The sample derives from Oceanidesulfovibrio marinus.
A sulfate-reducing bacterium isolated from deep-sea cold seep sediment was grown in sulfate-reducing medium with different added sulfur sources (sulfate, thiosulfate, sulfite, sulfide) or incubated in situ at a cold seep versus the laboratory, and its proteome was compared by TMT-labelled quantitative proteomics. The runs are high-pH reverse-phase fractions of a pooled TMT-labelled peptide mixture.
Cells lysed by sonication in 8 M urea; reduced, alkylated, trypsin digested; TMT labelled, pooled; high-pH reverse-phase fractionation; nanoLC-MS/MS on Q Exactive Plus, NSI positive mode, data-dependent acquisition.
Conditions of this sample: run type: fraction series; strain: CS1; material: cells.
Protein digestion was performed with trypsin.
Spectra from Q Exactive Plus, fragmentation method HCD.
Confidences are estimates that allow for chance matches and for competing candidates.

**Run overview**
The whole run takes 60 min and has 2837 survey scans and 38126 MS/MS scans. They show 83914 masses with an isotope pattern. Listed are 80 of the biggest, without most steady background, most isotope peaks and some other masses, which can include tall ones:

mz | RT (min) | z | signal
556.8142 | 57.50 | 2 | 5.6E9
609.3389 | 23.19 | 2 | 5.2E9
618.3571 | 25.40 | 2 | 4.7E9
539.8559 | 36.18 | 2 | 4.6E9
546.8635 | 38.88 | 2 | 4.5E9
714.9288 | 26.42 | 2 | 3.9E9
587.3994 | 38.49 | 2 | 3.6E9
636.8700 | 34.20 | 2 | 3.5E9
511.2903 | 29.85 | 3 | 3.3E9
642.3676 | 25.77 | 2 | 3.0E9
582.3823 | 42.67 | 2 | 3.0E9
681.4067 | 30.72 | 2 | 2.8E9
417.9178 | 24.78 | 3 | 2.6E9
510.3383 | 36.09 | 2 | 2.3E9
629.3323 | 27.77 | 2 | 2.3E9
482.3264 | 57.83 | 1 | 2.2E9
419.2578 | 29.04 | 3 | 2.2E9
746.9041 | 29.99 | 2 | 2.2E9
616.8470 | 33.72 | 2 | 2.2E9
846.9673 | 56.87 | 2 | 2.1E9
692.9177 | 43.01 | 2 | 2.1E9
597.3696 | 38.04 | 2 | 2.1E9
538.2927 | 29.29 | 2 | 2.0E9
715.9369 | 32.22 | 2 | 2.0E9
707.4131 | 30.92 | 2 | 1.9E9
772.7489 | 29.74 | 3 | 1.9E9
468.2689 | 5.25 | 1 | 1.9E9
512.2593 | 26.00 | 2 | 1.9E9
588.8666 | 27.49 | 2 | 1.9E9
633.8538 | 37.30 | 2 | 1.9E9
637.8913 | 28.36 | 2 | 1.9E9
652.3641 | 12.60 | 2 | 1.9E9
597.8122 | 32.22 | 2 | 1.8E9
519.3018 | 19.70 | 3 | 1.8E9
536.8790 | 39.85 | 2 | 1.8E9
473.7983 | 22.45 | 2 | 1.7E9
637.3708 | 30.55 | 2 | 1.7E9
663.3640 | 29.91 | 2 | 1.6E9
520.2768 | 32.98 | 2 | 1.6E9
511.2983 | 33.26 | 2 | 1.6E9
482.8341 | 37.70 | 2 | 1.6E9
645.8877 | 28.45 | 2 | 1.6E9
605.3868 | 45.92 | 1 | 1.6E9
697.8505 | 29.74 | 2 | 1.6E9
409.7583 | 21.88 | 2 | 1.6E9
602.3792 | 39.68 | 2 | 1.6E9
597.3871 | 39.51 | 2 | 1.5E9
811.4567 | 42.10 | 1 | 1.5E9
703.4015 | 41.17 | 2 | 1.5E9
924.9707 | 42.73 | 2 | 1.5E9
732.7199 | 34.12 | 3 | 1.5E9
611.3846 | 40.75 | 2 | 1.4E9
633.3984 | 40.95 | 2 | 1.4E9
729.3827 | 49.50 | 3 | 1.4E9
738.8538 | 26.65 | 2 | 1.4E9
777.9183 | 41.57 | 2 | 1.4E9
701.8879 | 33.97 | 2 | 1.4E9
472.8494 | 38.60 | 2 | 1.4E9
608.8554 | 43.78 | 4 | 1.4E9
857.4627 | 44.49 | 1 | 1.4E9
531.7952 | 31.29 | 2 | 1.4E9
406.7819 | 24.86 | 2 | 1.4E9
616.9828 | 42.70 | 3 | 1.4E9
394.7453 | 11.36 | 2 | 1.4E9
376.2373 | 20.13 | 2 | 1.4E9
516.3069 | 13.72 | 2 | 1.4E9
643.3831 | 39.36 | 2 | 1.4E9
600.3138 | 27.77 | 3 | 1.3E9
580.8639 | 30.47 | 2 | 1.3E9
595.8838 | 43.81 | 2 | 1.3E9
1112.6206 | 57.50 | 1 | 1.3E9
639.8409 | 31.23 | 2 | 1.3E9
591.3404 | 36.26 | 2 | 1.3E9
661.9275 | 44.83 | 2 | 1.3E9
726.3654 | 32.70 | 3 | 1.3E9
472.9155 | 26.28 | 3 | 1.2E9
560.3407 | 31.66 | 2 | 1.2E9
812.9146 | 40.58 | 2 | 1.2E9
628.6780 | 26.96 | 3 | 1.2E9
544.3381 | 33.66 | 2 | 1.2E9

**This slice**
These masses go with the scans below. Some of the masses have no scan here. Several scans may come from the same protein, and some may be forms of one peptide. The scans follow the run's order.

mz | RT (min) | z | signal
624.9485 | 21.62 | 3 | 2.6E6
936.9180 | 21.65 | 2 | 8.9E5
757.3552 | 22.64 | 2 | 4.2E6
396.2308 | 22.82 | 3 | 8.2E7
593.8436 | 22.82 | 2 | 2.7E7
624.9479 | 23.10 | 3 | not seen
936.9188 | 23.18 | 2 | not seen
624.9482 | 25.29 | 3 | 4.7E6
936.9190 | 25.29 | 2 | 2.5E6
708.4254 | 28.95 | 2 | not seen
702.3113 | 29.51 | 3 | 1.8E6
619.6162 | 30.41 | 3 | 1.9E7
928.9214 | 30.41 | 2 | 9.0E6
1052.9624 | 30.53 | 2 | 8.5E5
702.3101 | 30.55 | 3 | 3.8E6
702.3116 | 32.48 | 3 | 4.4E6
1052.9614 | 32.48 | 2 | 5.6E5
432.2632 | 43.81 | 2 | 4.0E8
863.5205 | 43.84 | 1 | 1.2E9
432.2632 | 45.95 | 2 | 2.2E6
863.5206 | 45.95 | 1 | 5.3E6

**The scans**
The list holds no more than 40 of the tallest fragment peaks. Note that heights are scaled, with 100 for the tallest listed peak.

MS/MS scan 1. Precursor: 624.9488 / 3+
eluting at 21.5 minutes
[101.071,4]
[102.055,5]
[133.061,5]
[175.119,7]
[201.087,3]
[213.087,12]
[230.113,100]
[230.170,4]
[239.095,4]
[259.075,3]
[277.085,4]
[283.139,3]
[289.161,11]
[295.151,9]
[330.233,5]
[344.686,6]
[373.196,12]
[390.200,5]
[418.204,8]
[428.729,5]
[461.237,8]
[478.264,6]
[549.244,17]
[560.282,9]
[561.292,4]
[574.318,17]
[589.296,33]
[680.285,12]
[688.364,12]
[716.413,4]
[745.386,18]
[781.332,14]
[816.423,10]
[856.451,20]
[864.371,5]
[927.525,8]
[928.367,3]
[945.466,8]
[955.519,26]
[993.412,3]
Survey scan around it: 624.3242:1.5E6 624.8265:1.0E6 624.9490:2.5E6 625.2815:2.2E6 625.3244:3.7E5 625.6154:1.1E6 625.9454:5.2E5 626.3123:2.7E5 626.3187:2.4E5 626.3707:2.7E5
Assignments: 101.071 immonium Q | 102.055 immonium E | 175.119 y1 | 230.170 cleaved tag | 289.161 y2 | 390.200 b1 | 418.204 y3 | 461.237 b2 | 549.244 y4 | 589.296 b3 | 680.285 y5 | 688.364 b4 | 745.386 b5 | 781.332 y6 | 816.423 b6 | 864.371 y7-CH4SO | 928.367 y7 | 945.466 b7 | 993.412 y8-CH4SO
Potential peptides: {"[+229.1629]-C[+57.0215]AQVGAEM[+15.9949]TMMENR": "99%"}
From: Adenylyl-sulfate reductase subunit alpha (DQK91_00230, A0A6P1ZPA3)

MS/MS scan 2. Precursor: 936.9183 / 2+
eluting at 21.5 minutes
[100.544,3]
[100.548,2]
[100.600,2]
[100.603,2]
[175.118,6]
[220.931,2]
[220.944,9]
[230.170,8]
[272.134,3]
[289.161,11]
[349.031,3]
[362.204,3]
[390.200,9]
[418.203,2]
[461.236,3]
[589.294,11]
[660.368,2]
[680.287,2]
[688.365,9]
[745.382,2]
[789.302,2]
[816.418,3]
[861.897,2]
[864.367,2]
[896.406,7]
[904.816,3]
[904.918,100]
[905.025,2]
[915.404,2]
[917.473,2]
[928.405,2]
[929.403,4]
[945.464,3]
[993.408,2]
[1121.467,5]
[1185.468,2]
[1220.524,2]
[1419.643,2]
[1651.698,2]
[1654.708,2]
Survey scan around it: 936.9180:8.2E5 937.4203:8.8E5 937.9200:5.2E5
The same neutral mass as scan 1, in a different charge state and at about the same time. Shared peaks include scan 1's b4, b5, b6, b7, y1, y2, y3 and y5.
Assignments: 175.118 y1 | 230.170 cleaved tag | 272.134 y2-NH3 | 289.161 y2 | 362.204 a1 | 390.200 b1 | 418.203 y3 | 461.236 b2 | 589.294 b3 | 660.368 a4 | 680.287 y5 | 688.365 b4 | 745.382 b5 | 816.418 b6 | 864.367 y7-CH4SO | 904.918 precursor-CH4SO^2+ | 917.473 a7 | 928.405 precursor-NH3^2+ | 945.464 b7 | 993.408 y8-CH4SO | 1121.467 y10-CH4SO | 1185.468 y10
Potential peptides: {"[+229.1629]-C[+57.0215]AQVGAEM[+15.9949]TMMENR": "90%", "[+229.1629]-C[+57.0215]AQVGAEMTM[+15.9949]MENR": "5%"}
From: Adenylyl-sulfate reductase subunit alpha (DQK91_00230, A0A6P1ZPA3)

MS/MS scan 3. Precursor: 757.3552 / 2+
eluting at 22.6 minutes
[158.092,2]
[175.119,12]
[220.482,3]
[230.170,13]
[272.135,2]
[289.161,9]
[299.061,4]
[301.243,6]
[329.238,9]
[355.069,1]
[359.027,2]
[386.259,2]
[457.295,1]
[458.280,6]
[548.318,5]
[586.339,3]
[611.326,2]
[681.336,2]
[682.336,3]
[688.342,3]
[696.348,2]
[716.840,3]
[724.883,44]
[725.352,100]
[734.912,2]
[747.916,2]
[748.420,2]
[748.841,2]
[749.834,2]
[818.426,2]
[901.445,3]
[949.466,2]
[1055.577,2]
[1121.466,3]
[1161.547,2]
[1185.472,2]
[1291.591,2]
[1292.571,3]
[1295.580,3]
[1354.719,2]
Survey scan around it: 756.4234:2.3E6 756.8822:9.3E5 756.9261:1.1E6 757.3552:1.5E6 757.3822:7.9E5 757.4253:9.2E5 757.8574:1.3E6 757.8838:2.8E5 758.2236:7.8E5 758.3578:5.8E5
Against scan 2, the neutral mass is about 359.13 Da lighter. Recurring here: that scan's y1, y2 and y10. Moved by the same mass: that scan's b4 to 329.238 (b1 here), b5 to 386.259 (b2 here), b6 to 457.295 (b3 here), b7 to 586.339 (b4 here).
Assignments: 158.092 y1-NH3 | 175.119 y1 | 230.170 cleaved tag | 272.135 y2-NH3 | 289.161 y2 | 301.243 a1 | 329.238 b1 | 386.259 b2 | 457.295 b3 | 586.339 b4 | 725.352 precursor-CH4SO^2+ | 748.841 precursor-NH3^2+ | 818.426 b6 | 949.466 b7 | 1121.466 y10-CH4SO | 1161.547 b9-CH4SO | 1185.472 y10
Potential peptides: {"[+229.1629]-VGAEMTMM[+15.9949]ENR": "90%", "[+229.1629]-VGAEMTM[+15.9949]MENR": "10%"}
From: Adenylyl-sulfate reductase subunit alpha (DQK91_00230, A0A6P1ZPA3)

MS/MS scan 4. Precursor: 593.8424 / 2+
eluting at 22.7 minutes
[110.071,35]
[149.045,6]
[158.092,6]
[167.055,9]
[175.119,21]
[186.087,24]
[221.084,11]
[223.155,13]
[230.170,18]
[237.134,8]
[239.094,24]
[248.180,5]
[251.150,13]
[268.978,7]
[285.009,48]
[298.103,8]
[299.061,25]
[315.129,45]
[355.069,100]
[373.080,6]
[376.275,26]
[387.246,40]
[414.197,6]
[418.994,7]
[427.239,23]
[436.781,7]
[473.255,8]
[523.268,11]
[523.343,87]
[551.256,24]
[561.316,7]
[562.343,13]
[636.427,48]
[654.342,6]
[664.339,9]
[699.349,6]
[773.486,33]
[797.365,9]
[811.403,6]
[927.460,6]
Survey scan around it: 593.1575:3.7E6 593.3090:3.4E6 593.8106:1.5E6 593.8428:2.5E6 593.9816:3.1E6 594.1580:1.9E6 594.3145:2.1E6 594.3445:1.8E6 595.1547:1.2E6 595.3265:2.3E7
Assignments: 110.071 immonium H | 158.092 a2 | 186.087 b2 | 223.155 internal HI-CO | 230.170 cleaved tag | 237.134 internal VH | 251.150 internal HI | 298.103 b3-NH3 | 315.129 b3 | 376.275 y1 | 387.246 y4^2+ | 414.197 b4 | 436.781 y5^2+ | 523.343 y2 | 551.256 b5 | 636.427 y3 | 664.339 b6 | 773.486 y4 | 811.403 b7
Potential peptides: {"ANEVHIFK[+229.1629]": "99%"}
From: Adenylyl-sulfate reductase subunit alpha (DQK91_00230, A0A6P1ZPA3)

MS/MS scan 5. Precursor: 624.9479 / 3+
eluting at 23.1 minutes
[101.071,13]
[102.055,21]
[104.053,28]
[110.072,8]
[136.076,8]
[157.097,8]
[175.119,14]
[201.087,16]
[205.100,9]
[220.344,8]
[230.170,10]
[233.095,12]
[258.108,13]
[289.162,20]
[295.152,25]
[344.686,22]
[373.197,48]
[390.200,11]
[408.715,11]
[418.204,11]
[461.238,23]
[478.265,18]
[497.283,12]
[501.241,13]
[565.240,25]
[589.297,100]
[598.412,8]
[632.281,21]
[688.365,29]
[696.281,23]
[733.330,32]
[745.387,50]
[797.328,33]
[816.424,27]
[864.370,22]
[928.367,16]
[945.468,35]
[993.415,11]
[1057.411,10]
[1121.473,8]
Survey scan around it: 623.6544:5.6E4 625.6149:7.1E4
Same neutral mass as scan 2, at another charge, but 2 min later. A modification may sit on another residue here, which would move the fragments between the two sites. Shared peaks include that scan's b3, b4, b5, b6, b7, y1, y2 and y3.
Assignments: 101.071 immonium Q | 102.055 immonium E | 104.053 immonium M | 157.097 internal VG | 175.119 y1 | 201.087 internal AE | 205.100 internal MT-CO | 230.170 cleaved tag | 233.095 internal MT | 258.108 internal GAE | 289.162 y2 | 390.200 b1 | 418.204 y3 | 461.238 b2 | 501.241 y4-CH4SO | 565.240 y4 | 589.297 b3 | 632.281 y5-CH4SO | 688.365 b4 | 696.281 y5 | 733.330 y6-CH4SO | 745.387 b5 | 797.328 y6 | 816.424 b6 | 864.370 y7-CH4SO | 928.367 y7 | 945.468 b7 | 993.415 y8-CH4SO | 1057.411 y8 | 1121.473 y10-CH4SO
Potential peptides: {"[+229.1629]-C[+57.0215]AQVGAEMTMM[+15.9949]ENR": "95%"}
From: Adenylyl-sulfate reductase subunit alpha (DQK91_00230, A0A6P1ZPA3)

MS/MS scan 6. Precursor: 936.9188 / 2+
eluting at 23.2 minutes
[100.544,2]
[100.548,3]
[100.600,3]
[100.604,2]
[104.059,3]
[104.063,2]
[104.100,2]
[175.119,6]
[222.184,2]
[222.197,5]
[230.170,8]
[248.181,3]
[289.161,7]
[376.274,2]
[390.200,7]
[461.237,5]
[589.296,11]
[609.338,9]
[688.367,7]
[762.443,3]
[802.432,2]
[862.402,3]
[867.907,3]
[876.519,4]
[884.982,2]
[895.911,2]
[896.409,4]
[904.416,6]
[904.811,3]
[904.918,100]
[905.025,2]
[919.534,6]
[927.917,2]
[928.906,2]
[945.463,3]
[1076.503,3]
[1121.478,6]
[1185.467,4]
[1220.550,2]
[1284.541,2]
Same precursor as scan 2, but 2 min later. A modification may sit on another residue here, which would move the fragments between the two sites. The peaks in common include scan 2's b1, b2, b3, b4, b7, y1, y2 and y10.
Assignments: 175.119 y1 | 230.170 cleaved tag | 289.161 y2 | 390.200 b1 | 461.237 b2 | 589.296 b3 | 688.367 b4 | 904.918 precursor-CH4SO^2+ | 927.917 precursor-H2O^2+ | 945.463 b7 | 1076.503 b8 | 1185.467 y10 | 1284.541 y11
Potential peptides: {"[+229.1629]-C[+57.0215]AQVGAEMTM[+15.9949]MENR": "50%", "[+229.1629]-C[+57.0215]AQVGAEMTMM[+15.9949]ENR": "45%"}
From: Adenylyl-sulfate reductase subunit alpha (DQK91_00230, A0A6P1ZPA3)

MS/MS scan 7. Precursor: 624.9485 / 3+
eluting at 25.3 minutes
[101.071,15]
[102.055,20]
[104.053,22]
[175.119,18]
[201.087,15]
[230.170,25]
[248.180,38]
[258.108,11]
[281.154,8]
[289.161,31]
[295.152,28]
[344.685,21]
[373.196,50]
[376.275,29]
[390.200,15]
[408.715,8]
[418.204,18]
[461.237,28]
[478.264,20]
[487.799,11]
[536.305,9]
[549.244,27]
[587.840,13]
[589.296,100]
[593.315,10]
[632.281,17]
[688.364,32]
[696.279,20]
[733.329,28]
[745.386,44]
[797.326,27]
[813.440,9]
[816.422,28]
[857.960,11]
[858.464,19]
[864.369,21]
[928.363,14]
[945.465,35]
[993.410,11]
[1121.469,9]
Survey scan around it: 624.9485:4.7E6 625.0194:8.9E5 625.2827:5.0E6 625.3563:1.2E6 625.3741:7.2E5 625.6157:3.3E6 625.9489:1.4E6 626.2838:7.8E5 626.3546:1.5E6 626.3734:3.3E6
Same precursor as scan 1, but 4 min later. A modification may sit on another residue here, which would move the fragments between the two sites. The peaks in common include that scan's b5, b6, b7, y1, y2, y3, y4 and y7.
Assignments: 101.071 immonium Q | 102.055 immonium E | 104.053 immonium M | 175.119 y1 | 201.087 internal AE | 230.170 cleaved tag | 258.108 internal GAE | 289.161 y2 | 390.200 b1 | 418.204 y3 | 461.237 b2 | 549.244 y4 | 589.296 b3 | 632.281 y5-CH4SO | 688.364 b4 | 696.279 y5 | 733.329 y6-CH4SO | 745.386 b5 | 797.326 y6 | 816.422 b6 | 864.369 y7-CH4SO | 928.363 y7 | 945.465 b7 | 993.410 y8-CH4SO | 1121.469 y10-CH4SO
Potential peptides: {"[+229.1629]-C[+57.0215]AQVGAEMTM[+15.9949]MENR": "90%", "[+229.1629]-C[+57.0215]AQVGAEMTMM[+15.9949]ENR": "5%"}
From: Adenylyl-sulfate reductase subunit alpha (DQK91_00230, A0A6P1ZPA3)

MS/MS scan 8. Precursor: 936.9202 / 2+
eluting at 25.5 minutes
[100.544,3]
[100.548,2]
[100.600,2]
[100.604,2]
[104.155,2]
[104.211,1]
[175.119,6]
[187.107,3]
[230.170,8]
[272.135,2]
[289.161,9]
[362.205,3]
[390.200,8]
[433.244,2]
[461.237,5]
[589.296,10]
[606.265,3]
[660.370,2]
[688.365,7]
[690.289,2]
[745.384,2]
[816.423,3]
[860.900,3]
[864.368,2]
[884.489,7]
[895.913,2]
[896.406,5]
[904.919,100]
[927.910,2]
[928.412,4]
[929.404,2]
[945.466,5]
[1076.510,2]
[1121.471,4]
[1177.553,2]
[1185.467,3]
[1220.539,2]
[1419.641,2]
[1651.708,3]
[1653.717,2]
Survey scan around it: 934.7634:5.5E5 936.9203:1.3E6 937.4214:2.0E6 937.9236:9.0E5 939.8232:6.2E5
The same neutral mass as scan 1, at another charge, but 4 min later. A modification may sit on another residue here, which would move the fragments between the two sites. The peaks in common include scan 1's b2, b3, b4, b5, b6, b7, y1 and y2.
Assignments: 175.119 y1 | 230.170 cleaved tag | 272.135 y2-NH3 | 289.161 y2 | 362.205 a1 | 390.200 b1 | 433.244 a2 | 461.237 b2 | 589.296 b3 | 660.370 a4 | 688.365 b4 | 745.384 b5 | 816.423 b6 | 864.368 y7-CH4SO | 904.919 precursor-CH4SO^2+ | 927.910 precursor-H2O^2+ | 928.412 precursor-NH3^2+ | 945.466 b7 | 1076.510 b8 | 1121.471 y10-CH4SO | 1177.553 b9 | 1185.467 y10 | 1220.539 y11-CH4SO | 1419.641 y13-CH4SO
Potential peptides: {"[+229.1629]-C[+57.0215]AQVGAEMTM[+15.9949]MENR": "60%", "[+229.1629]-C[+57.0215]AQVGAEMTMM[+15.9949]ENR": "35%"}
From: Adenylyl-sulfate reductase subunit alpha (DQK91_00230, A0A6P1ZPA3)

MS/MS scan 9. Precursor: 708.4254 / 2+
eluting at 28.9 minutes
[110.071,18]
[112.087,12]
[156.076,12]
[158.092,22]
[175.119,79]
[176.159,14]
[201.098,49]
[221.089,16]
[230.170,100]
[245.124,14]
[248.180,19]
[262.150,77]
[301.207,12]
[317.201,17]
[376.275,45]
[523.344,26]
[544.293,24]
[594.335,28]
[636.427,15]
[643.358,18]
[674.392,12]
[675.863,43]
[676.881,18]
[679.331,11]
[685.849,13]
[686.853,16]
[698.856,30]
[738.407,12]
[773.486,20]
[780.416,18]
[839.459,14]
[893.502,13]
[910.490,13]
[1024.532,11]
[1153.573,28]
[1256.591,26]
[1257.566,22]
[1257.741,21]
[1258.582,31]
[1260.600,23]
Against scan 4, the neutral mass is about 229.17 Da heavier. The peaks in common include that scan's y1, y2, y3 and y4. Shifted by that mass: that scan's b3 to 544.293, b4 to 643.358, b5 to 780.416, b6 to 893.502.
Assignments: 110.071 immonium H | 230.170 cleaved tag | 301.207 b1 | 376.275 y1 | 523.344 y2 | 544.293 b3 | 636.427 y3 | 643.358 b4 | 773.486 y4 | 780.416 b5 | 893.502 b6
Potential peptides: {"[+229.1629]-ANEVHIFK[+229.1629]": "99%"}
From: Adenylyl-sulfate reductase subunit alpha (DQK91_00230, A0A6P1ZPA3)

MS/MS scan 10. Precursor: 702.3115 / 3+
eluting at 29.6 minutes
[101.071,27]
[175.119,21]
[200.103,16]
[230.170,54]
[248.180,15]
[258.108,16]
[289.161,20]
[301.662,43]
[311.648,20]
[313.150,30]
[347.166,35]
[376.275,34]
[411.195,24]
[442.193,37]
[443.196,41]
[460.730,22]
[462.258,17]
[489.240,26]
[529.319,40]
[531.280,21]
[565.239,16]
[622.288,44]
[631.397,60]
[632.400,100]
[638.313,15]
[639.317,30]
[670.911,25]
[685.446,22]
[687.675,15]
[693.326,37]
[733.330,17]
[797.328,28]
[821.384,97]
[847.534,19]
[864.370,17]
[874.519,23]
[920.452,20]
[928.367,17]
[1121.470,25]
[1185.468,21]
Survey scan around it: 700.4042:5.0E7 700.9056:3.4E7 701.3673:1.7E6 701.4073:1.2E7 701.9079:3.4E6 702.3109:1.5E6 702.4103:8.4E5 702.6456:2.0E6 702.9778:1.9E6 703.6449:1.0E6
Relative to scan 1, the neutral mass is about 232.09 Da heavier. Shared peaks include that scan's y1, y2 and y7. Moved by the same mass: scan 1's b1 to 622.288 (b3 here), b2 to 693.326 (b4 here), b3 to 821.384 (b5 here), b4 to 920.452 (b6 here).
Assignments: 101.071 immonium Q | 175.119 y1 | 230.170 cleaved tag | 258.108 internal GAE | 289.161 y2 | 462.258 b2 | 565.239 y4 | 622.288 b3 | 693.326 b4 | 733.330 y6-CH4SO | 797.328 y6 | 821.384 b5 | 864.370 y7-CH4SO | 920.452 b6 | 928.367 y7 | 1121.470 y10-CH4SO | 1185.468 y10
Potential peptides: {"[+229.1629]-TMC[+57.0215]AQVGAEMTMM[+15.9949]ENR": "90%", "[+229.1629]-TMC[+57.0215]AQVGAEMTM[+15.9949]MENR": "5%"}
From: Adenylyl-sulfate reductase subunit alpha (DQK91_00230, A0A6P1ZPA3)

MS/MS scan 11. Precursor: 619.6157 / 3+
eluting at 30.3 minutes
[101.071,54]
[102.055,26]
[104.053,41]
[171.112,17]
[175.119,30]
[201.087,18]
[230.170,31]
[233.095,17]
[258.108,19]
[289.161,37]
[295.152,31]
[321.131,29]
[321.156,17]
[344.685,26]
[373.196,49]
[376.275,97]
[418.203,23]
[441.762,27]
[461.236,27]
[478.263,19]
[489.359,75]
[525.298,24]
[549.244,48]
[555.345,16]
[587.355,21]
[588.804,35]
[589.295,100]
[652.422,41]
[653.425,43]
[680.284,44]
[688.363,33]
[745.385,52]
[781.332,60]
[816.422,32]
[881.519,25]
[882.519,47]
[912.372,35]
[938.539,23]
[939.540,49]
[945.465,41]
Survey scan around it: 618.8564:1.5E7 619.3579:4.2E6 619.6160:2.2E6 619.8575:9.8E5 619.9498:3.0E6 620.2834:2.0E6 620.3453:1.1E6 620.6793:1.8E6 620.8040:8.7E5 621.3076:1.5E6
Against scan 5, the neutral mass is about 16.00 Da lighter. Shared peaks include that scan's b3, b4, b5, b6, b7, y1, y2 and y3. Moved by the same mass: scan 5's y4 to 549.244, y5 to 680.284, y6 to 781.332, y7 to 912.372.
Assignments: 101.071 immonium Q | 102.055 immonium E | 104.053 immonium M | 175.119 y1 | 201.087 internal AE | 230.170 cleaved tag | 233.095 internal MT | 258.108 internal GAE | 289.161 y2 | 418.203 y3 | 461.236 b2 | 549.244 y4 | 589.295 b3 | 680.284 y5 | 688.363 b4 | 745.385 b5 | 781.332 y6 | 816.422 b6 | 912.372 y7 | 945.465 b7
Potential peptides: {"[+229.1629]-C[+57.0215]AQVGAEMTMMENR": "99%"}
From: Adenylyl-sulfate reductase subunit alpha (DQK91_00230, A0A6P1ZPA3)

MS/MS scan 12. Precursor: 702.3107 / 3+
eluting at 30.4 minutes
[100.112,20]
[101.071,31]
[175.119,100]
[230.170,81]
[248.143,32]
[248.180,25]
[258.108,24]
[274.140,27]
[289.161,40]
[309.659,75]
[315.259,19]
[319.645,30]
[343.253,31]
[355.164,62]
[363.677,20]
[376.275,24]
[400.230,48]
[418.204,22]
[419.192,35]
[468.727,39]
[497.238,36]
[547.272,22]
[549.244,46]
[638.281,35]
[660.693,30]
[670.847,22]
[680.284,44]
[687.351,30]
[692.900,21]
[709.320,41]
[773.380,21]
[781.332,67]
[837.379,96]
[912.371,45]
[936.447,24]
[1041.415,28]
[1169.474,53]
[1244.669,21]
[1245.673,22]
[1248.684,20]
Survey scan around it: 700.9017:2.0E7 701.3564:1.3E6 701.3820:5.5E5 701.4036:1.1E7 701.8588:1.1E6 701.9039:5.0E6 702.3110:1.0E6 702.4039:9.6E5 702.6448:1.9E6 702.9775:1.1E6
Compared with scan 1, the neutral mass is about 232.09 Da heavier. The peaks in common include that scan's y1, y2, y3, y4, y5 and y6.
Assignments: 101.071 immonium Q | 175.119 y1 | 230.170 cleaved tag | 258.108 internal GAE | 289.161 y2 | 418.204 y3 | 549.244 y4 | 638.281 b3 | 680.284 y5 | 709.320 b4 | 773.380 b5-CH4SO | 781.332 y6 | 837.379 b5 | 912.371 y7 | 936.447 b6 | 1041.415 y8 | 1169.474 y10
Potential peptides: {"[+229.1629]-TM[+15.9949]C[+57.0215]AQVGAEMTMMENR": "99%"}
From: Adenylyl-sulfate reductase subunit alpha (DQK91_00230, A0A6P1ZPA3)

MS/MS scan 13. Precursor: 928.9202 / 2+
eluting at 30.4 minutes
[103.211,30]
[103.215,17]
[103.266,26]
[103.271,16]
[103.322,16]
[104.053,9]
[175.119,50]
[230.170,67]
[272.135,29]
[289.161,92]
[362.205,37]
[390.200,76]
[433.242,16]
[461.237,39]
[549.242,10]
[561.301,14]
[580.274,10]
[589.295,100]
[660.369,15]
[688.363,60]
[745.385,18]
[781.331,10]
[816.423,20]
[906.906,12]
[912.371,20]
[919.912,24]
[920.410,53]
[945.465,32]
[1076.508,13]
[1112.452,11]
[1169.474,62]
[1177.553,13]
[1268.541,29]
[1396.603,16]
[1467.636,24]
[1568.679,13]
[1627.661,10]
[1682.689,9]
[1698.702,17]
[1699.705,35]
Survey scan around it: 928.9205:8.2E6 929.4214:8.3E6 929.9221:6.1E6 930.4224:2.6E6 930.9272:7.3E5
Same neutral mass as scan 11, at another charge and at about the same time. The peaks in common include that scan's b5, b6, b7, y1, y2, y4, y6 and y7.
Assignments: 104.053 immonium M | 175.119 y1 | 230.170 cleaved tag | 272.135 y2-NH3 | 289.161 y2 | 362.205 a1 | 390.200 b1 | 433.242 a2 | 461.237 b2 | 549.242 y4 | 561.301 a3 | 589.295 b3 | 660.369 a4 | 688.363 b4 | 745.385 b5 | 781.331 y6 | 816.423 b6 | 912.371 y7 | 919.912 precursor-H2O^2+ | 920.410 precursor-NH3^2+ | 945.465 b7 | 1076.508 b8 | 1112.452 y9 | 1169.474 y10 | 1177.553 b9 | 1268.541 y11 | 1396.603 y12 | 1467.636 y13 | 1568.679 b12
Potential peptides: {"[+229.1629]-C[+57.0215]AQVGAEMTMMENR": "99%"}
From: Adenylyl-sulfate reductase subunit alpha (DQK91_00230, A0A6P1ZPA3)

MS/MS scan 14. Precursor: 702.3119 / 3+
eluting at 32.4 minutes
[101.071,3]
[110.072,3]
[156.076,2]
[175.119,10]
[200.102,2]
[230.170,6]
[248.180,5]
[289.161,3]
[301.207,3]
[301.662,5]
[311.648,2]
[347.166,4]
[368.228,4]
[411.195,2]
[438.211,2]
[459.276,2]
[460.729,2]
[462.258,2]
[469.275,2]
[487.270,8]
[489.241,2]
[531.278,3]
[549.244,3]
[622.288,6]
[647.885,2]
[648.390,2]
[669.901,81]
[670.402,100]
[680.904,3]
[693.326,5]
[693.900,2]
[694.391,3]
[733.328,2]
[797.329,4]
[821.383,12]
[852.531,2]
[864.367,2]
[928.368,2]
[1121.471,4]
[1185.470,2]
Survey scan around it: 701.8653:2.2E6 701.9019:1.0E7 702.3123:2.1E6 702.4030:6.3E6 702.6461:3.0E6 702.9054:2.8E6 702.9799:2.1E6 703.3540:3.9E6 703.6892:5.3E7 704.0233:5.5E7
The same precursor as scan 10, but 3 min later. A modification may sit on another residue here, which would move the fragments between the two sites. The peaks in common include that scan's b3, b4, b5, y1, y2, y6, y7 and y10.
Assignments: 101.071 immonium Q | 175.119 y1 | 230.170 cleaved tag | 289.161 y2 | 462.258 b2 | 549.244 y4 | 622.288 b3 | 693.326 b4 | 733.328 y6-CH4SO | 797.329 y6 | 821.383 b5 | 864.367 y7-CH4SO | 928.368 y7 | 1121.471 y10-CH4SO | 1185.470 y10
Potential peptides: {"[+229.1629]-TMC[+57.0215]AQVGAEMTM[+15.9949]MENR": "85%", "[+229.1629]-TMC[+57.0215]AQVGAEM[+15.9949]TMMENR": "5%", "[+229.1629]-TMC[+57.0215]AQVGAEMTMM[+15.9949]ENR": "5%"}
From: Adenylyl-sulfate reductase subunit alpha (DQK91_00230, A0A6P1ZPA3)

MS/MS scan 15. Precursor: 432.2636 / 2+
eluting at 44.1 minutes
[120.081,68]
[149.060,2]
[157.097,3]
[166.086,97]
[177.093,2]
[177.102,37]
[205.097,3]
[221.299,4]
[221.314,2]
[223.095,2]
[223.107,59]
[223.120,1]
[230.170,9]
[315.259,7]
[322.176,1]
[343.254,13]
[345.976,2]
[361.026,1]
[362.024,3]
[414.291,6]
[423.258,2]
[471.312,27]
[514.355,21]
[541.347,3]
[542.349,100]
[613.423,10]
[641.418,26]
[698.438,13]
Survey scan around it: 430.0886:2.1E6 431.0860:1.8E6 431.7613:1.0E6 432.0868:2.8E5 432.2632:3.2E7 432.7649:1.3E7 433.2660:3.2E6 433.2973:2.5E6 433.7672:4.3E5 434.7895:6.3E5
Assignments: 120.081 immonium F | 157.097 internal VG | 166.086 y1 | 205.097 y2-H2O | 223.107 y2 | 230.170 cleaved tag | 315.259 a1 | 322.176 y3 | 343.254 b1 | 414.291 b2 | 423.258 precursor-H2O^2+ | 471.312 b3 | 514.355 a4 | 542.349 b4 | 613.423 a5 | 641.418 b5 | 698.438 b6
Potential peptides: {"[+229.1629]-IAGAVGF": "99%"}
From: Adenylyl-sulfate reductase subunit alpha (DQK91_00230, A0A6P1ZPA3)

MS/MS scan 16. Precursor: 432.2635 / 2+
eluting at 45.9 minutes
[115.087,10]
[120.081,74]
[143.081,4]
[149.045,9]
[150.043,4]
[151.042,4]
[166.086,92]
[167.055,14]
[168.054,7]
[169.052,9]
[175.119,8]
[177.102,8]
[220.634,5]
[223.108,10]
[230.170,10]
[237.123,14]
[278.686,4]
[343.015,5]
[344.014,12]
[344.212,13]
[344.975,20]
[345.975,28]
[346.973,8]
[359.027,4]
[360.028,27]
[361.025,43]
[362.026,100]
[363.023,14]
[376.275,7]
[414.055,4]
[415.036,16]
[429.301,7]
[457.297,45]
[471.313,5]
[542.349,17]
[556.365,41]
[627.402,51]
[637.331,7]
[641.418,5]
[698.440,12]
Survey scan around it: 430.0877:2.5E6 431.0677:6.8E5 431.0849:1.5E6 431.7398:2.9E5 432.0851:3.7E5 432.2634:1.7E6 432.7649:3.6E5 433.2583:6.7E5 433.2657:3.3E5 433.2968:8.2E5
The same precursor as scan 15, but 2 min later. Shared peaks include scan 15's b3, b4, b5, b6, y1 and y2.
Assignments: 120.081 immonium F | 166.086 y1 | 223.108 y2 | 230.170 cleaved tag | 471.313 b3 | 542.349 b4 | 641.418 b5 | 698.440 b6
Potential peptides: {"[+229.1629]-IAGAVGF": "90%"}
From: Adenylyl-sulfate reductase subunit alpha (DQK91_00230, A0A6P1ZPA3)

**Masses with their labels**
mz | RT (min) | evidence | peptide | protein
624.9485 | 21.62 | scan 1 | [+229.1629]-C[+57.0215]AQVGAEM[+15.9949]TMMENR | Adenylyl-sulfate reductase subunit alpha (A0A6P1ZPA3)
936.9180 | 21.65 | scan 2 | [+229.1629]-C[+57.0215]AQVGAEM[+15.9949]TMMENR (site uncertain) | Adenylyl-sulfate reductase subunit alpha (A0A6P1ZPA3)
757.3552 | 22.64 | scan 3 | [+229.1629]-VGAEMTMM[+15.9949]ENR (site uncertain) | Adenylyl-sulfate reductase subunit alpha (A0A6P1ZPA3)
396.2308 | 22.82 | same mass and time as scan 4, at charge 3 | ANEVHIFK[+229.1629] | Adenylyl-sulfate reductase subunit alpha (A0A6P1ZPA3)
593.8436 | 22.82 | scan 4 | ANEVHIFK[+229.1629] | Adenylyl-sulfate reductase subunit alpha (A0A6P1ZPA3)
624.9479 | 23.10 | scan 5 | [+229.1629]-C[+57.0215]AQVGAEMTMM[+15.9949]ENR | Adenylyl-sulfate reductase subunit alpha (A0A6P1ZPA3)
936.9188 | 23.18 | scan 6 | [+229.1629]-C[+57.0215]AQVGAEMTM[+15.9949]MENR (site uncertain) | Adenylyl-sulfate reductase subunit alpha (A0A6P1ZPA3)
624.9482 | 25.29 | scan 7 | [+229.1629]-C[+57.0215]AQVGAEMTM[+15.9949]MENR (site uncertain) | Adenylyl-sulfate reductase subunit alpha (A0A6P1ZPA3)
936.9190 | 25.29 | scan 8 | [+229.1629]-C[+57.0215]AQVGAEMTM[+15.9949]MENR (site uncertain) | Adenylyl-sulfate reductase subunit alpha (A0A6P1ZPA3)
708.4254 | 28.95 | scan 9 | [+229.1629]-ANEVHIFK[+229.1629] | Adenylyl-sulfate reductase subunit alpha (A0A6P1ZPA3)
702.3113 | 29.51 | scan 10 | [+229.1629]-TMC[+57.0215]AQVGAEMTMM[+15.9949]ENR (site uncertain) | Adenylyl-sulfate reductase subunit alpha (A0A6P1ZPA3)
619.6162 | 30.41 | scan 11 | [+229.1629]-C[+57.0215]AQVGAEMTMMENR | Adenylyl-sulfate reductase subunit alpha (A0A6P1ZPA3)
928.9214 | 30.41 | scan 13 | [+229.1629]-C[+57.0215]AQVGAEMTMMENR | Adenylyl-sulfate reductase subunit alpha (A0A6P1ZPA3)
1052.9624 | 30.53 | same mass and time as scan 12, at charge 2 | [+229.1629]-TM[+15.9949]C[+57.0215]AQVGAEMTMMENR | Adenylyl-sulfate reductase subunit alpha (A0A6P1ZPA3)
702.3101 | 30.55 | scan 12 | [+229.1629]-TM[+15.9949]C[+57.0215]AQVGAEMTMMENR | Adenylyl-sulfate reductase subunit alpha (A0A6P1ZPA3)
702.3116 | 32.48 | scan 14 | [+229.1629]-TMC[+57.0215]AQVGAEMTM[+15.9949]MENR (site uncertain) | Adenylyl-sulfate reductase subunit alpha (A0A6P1ZPA3)
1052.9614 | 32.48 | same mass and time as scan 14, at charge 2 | [+229.1629]-TMC[+57.0215]AQVGAEMTM[+15.9949]MENR (site uncertain) | Adenylyl-sulfate reductase subunit alpha (A0A6P1ZPA3)
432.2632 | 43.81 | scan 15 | [+229.1629]-IAGAVGF | Adenylyl-sulfate reductase subunit alpha (A0A6P1ZPA3)
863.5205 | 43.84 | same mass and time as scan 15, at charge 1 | [+229.1629]-IAGAVGF | Adenylyl-sulfate reductase subunit alpha (A0A6P1ZPA3)
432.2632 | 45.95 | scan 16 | [+229.1629]-IAGAVGF | Adenylyl-sulfate reductase subunit alpha (A0A6P1ZPA3)
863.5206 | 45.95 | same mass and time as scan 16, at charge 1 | [+229.1629]-IAGAVGF | Adenylyl-sulfate reductase subunit alpha (A0A6P1ZPA3)

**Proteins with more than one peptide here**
- Scans 1, 2, 3, 4, 5, 6, 7, 8, 9, 10, 11, 12, 13, 14, 15 and 16: 5 peptides of Adenylyl-sulfate reductase subunit alpha (DQK91_00230, A0A6P1ZPA3). These scans cover residues 206-212, 216-223 and 262-277 of its 664 residues.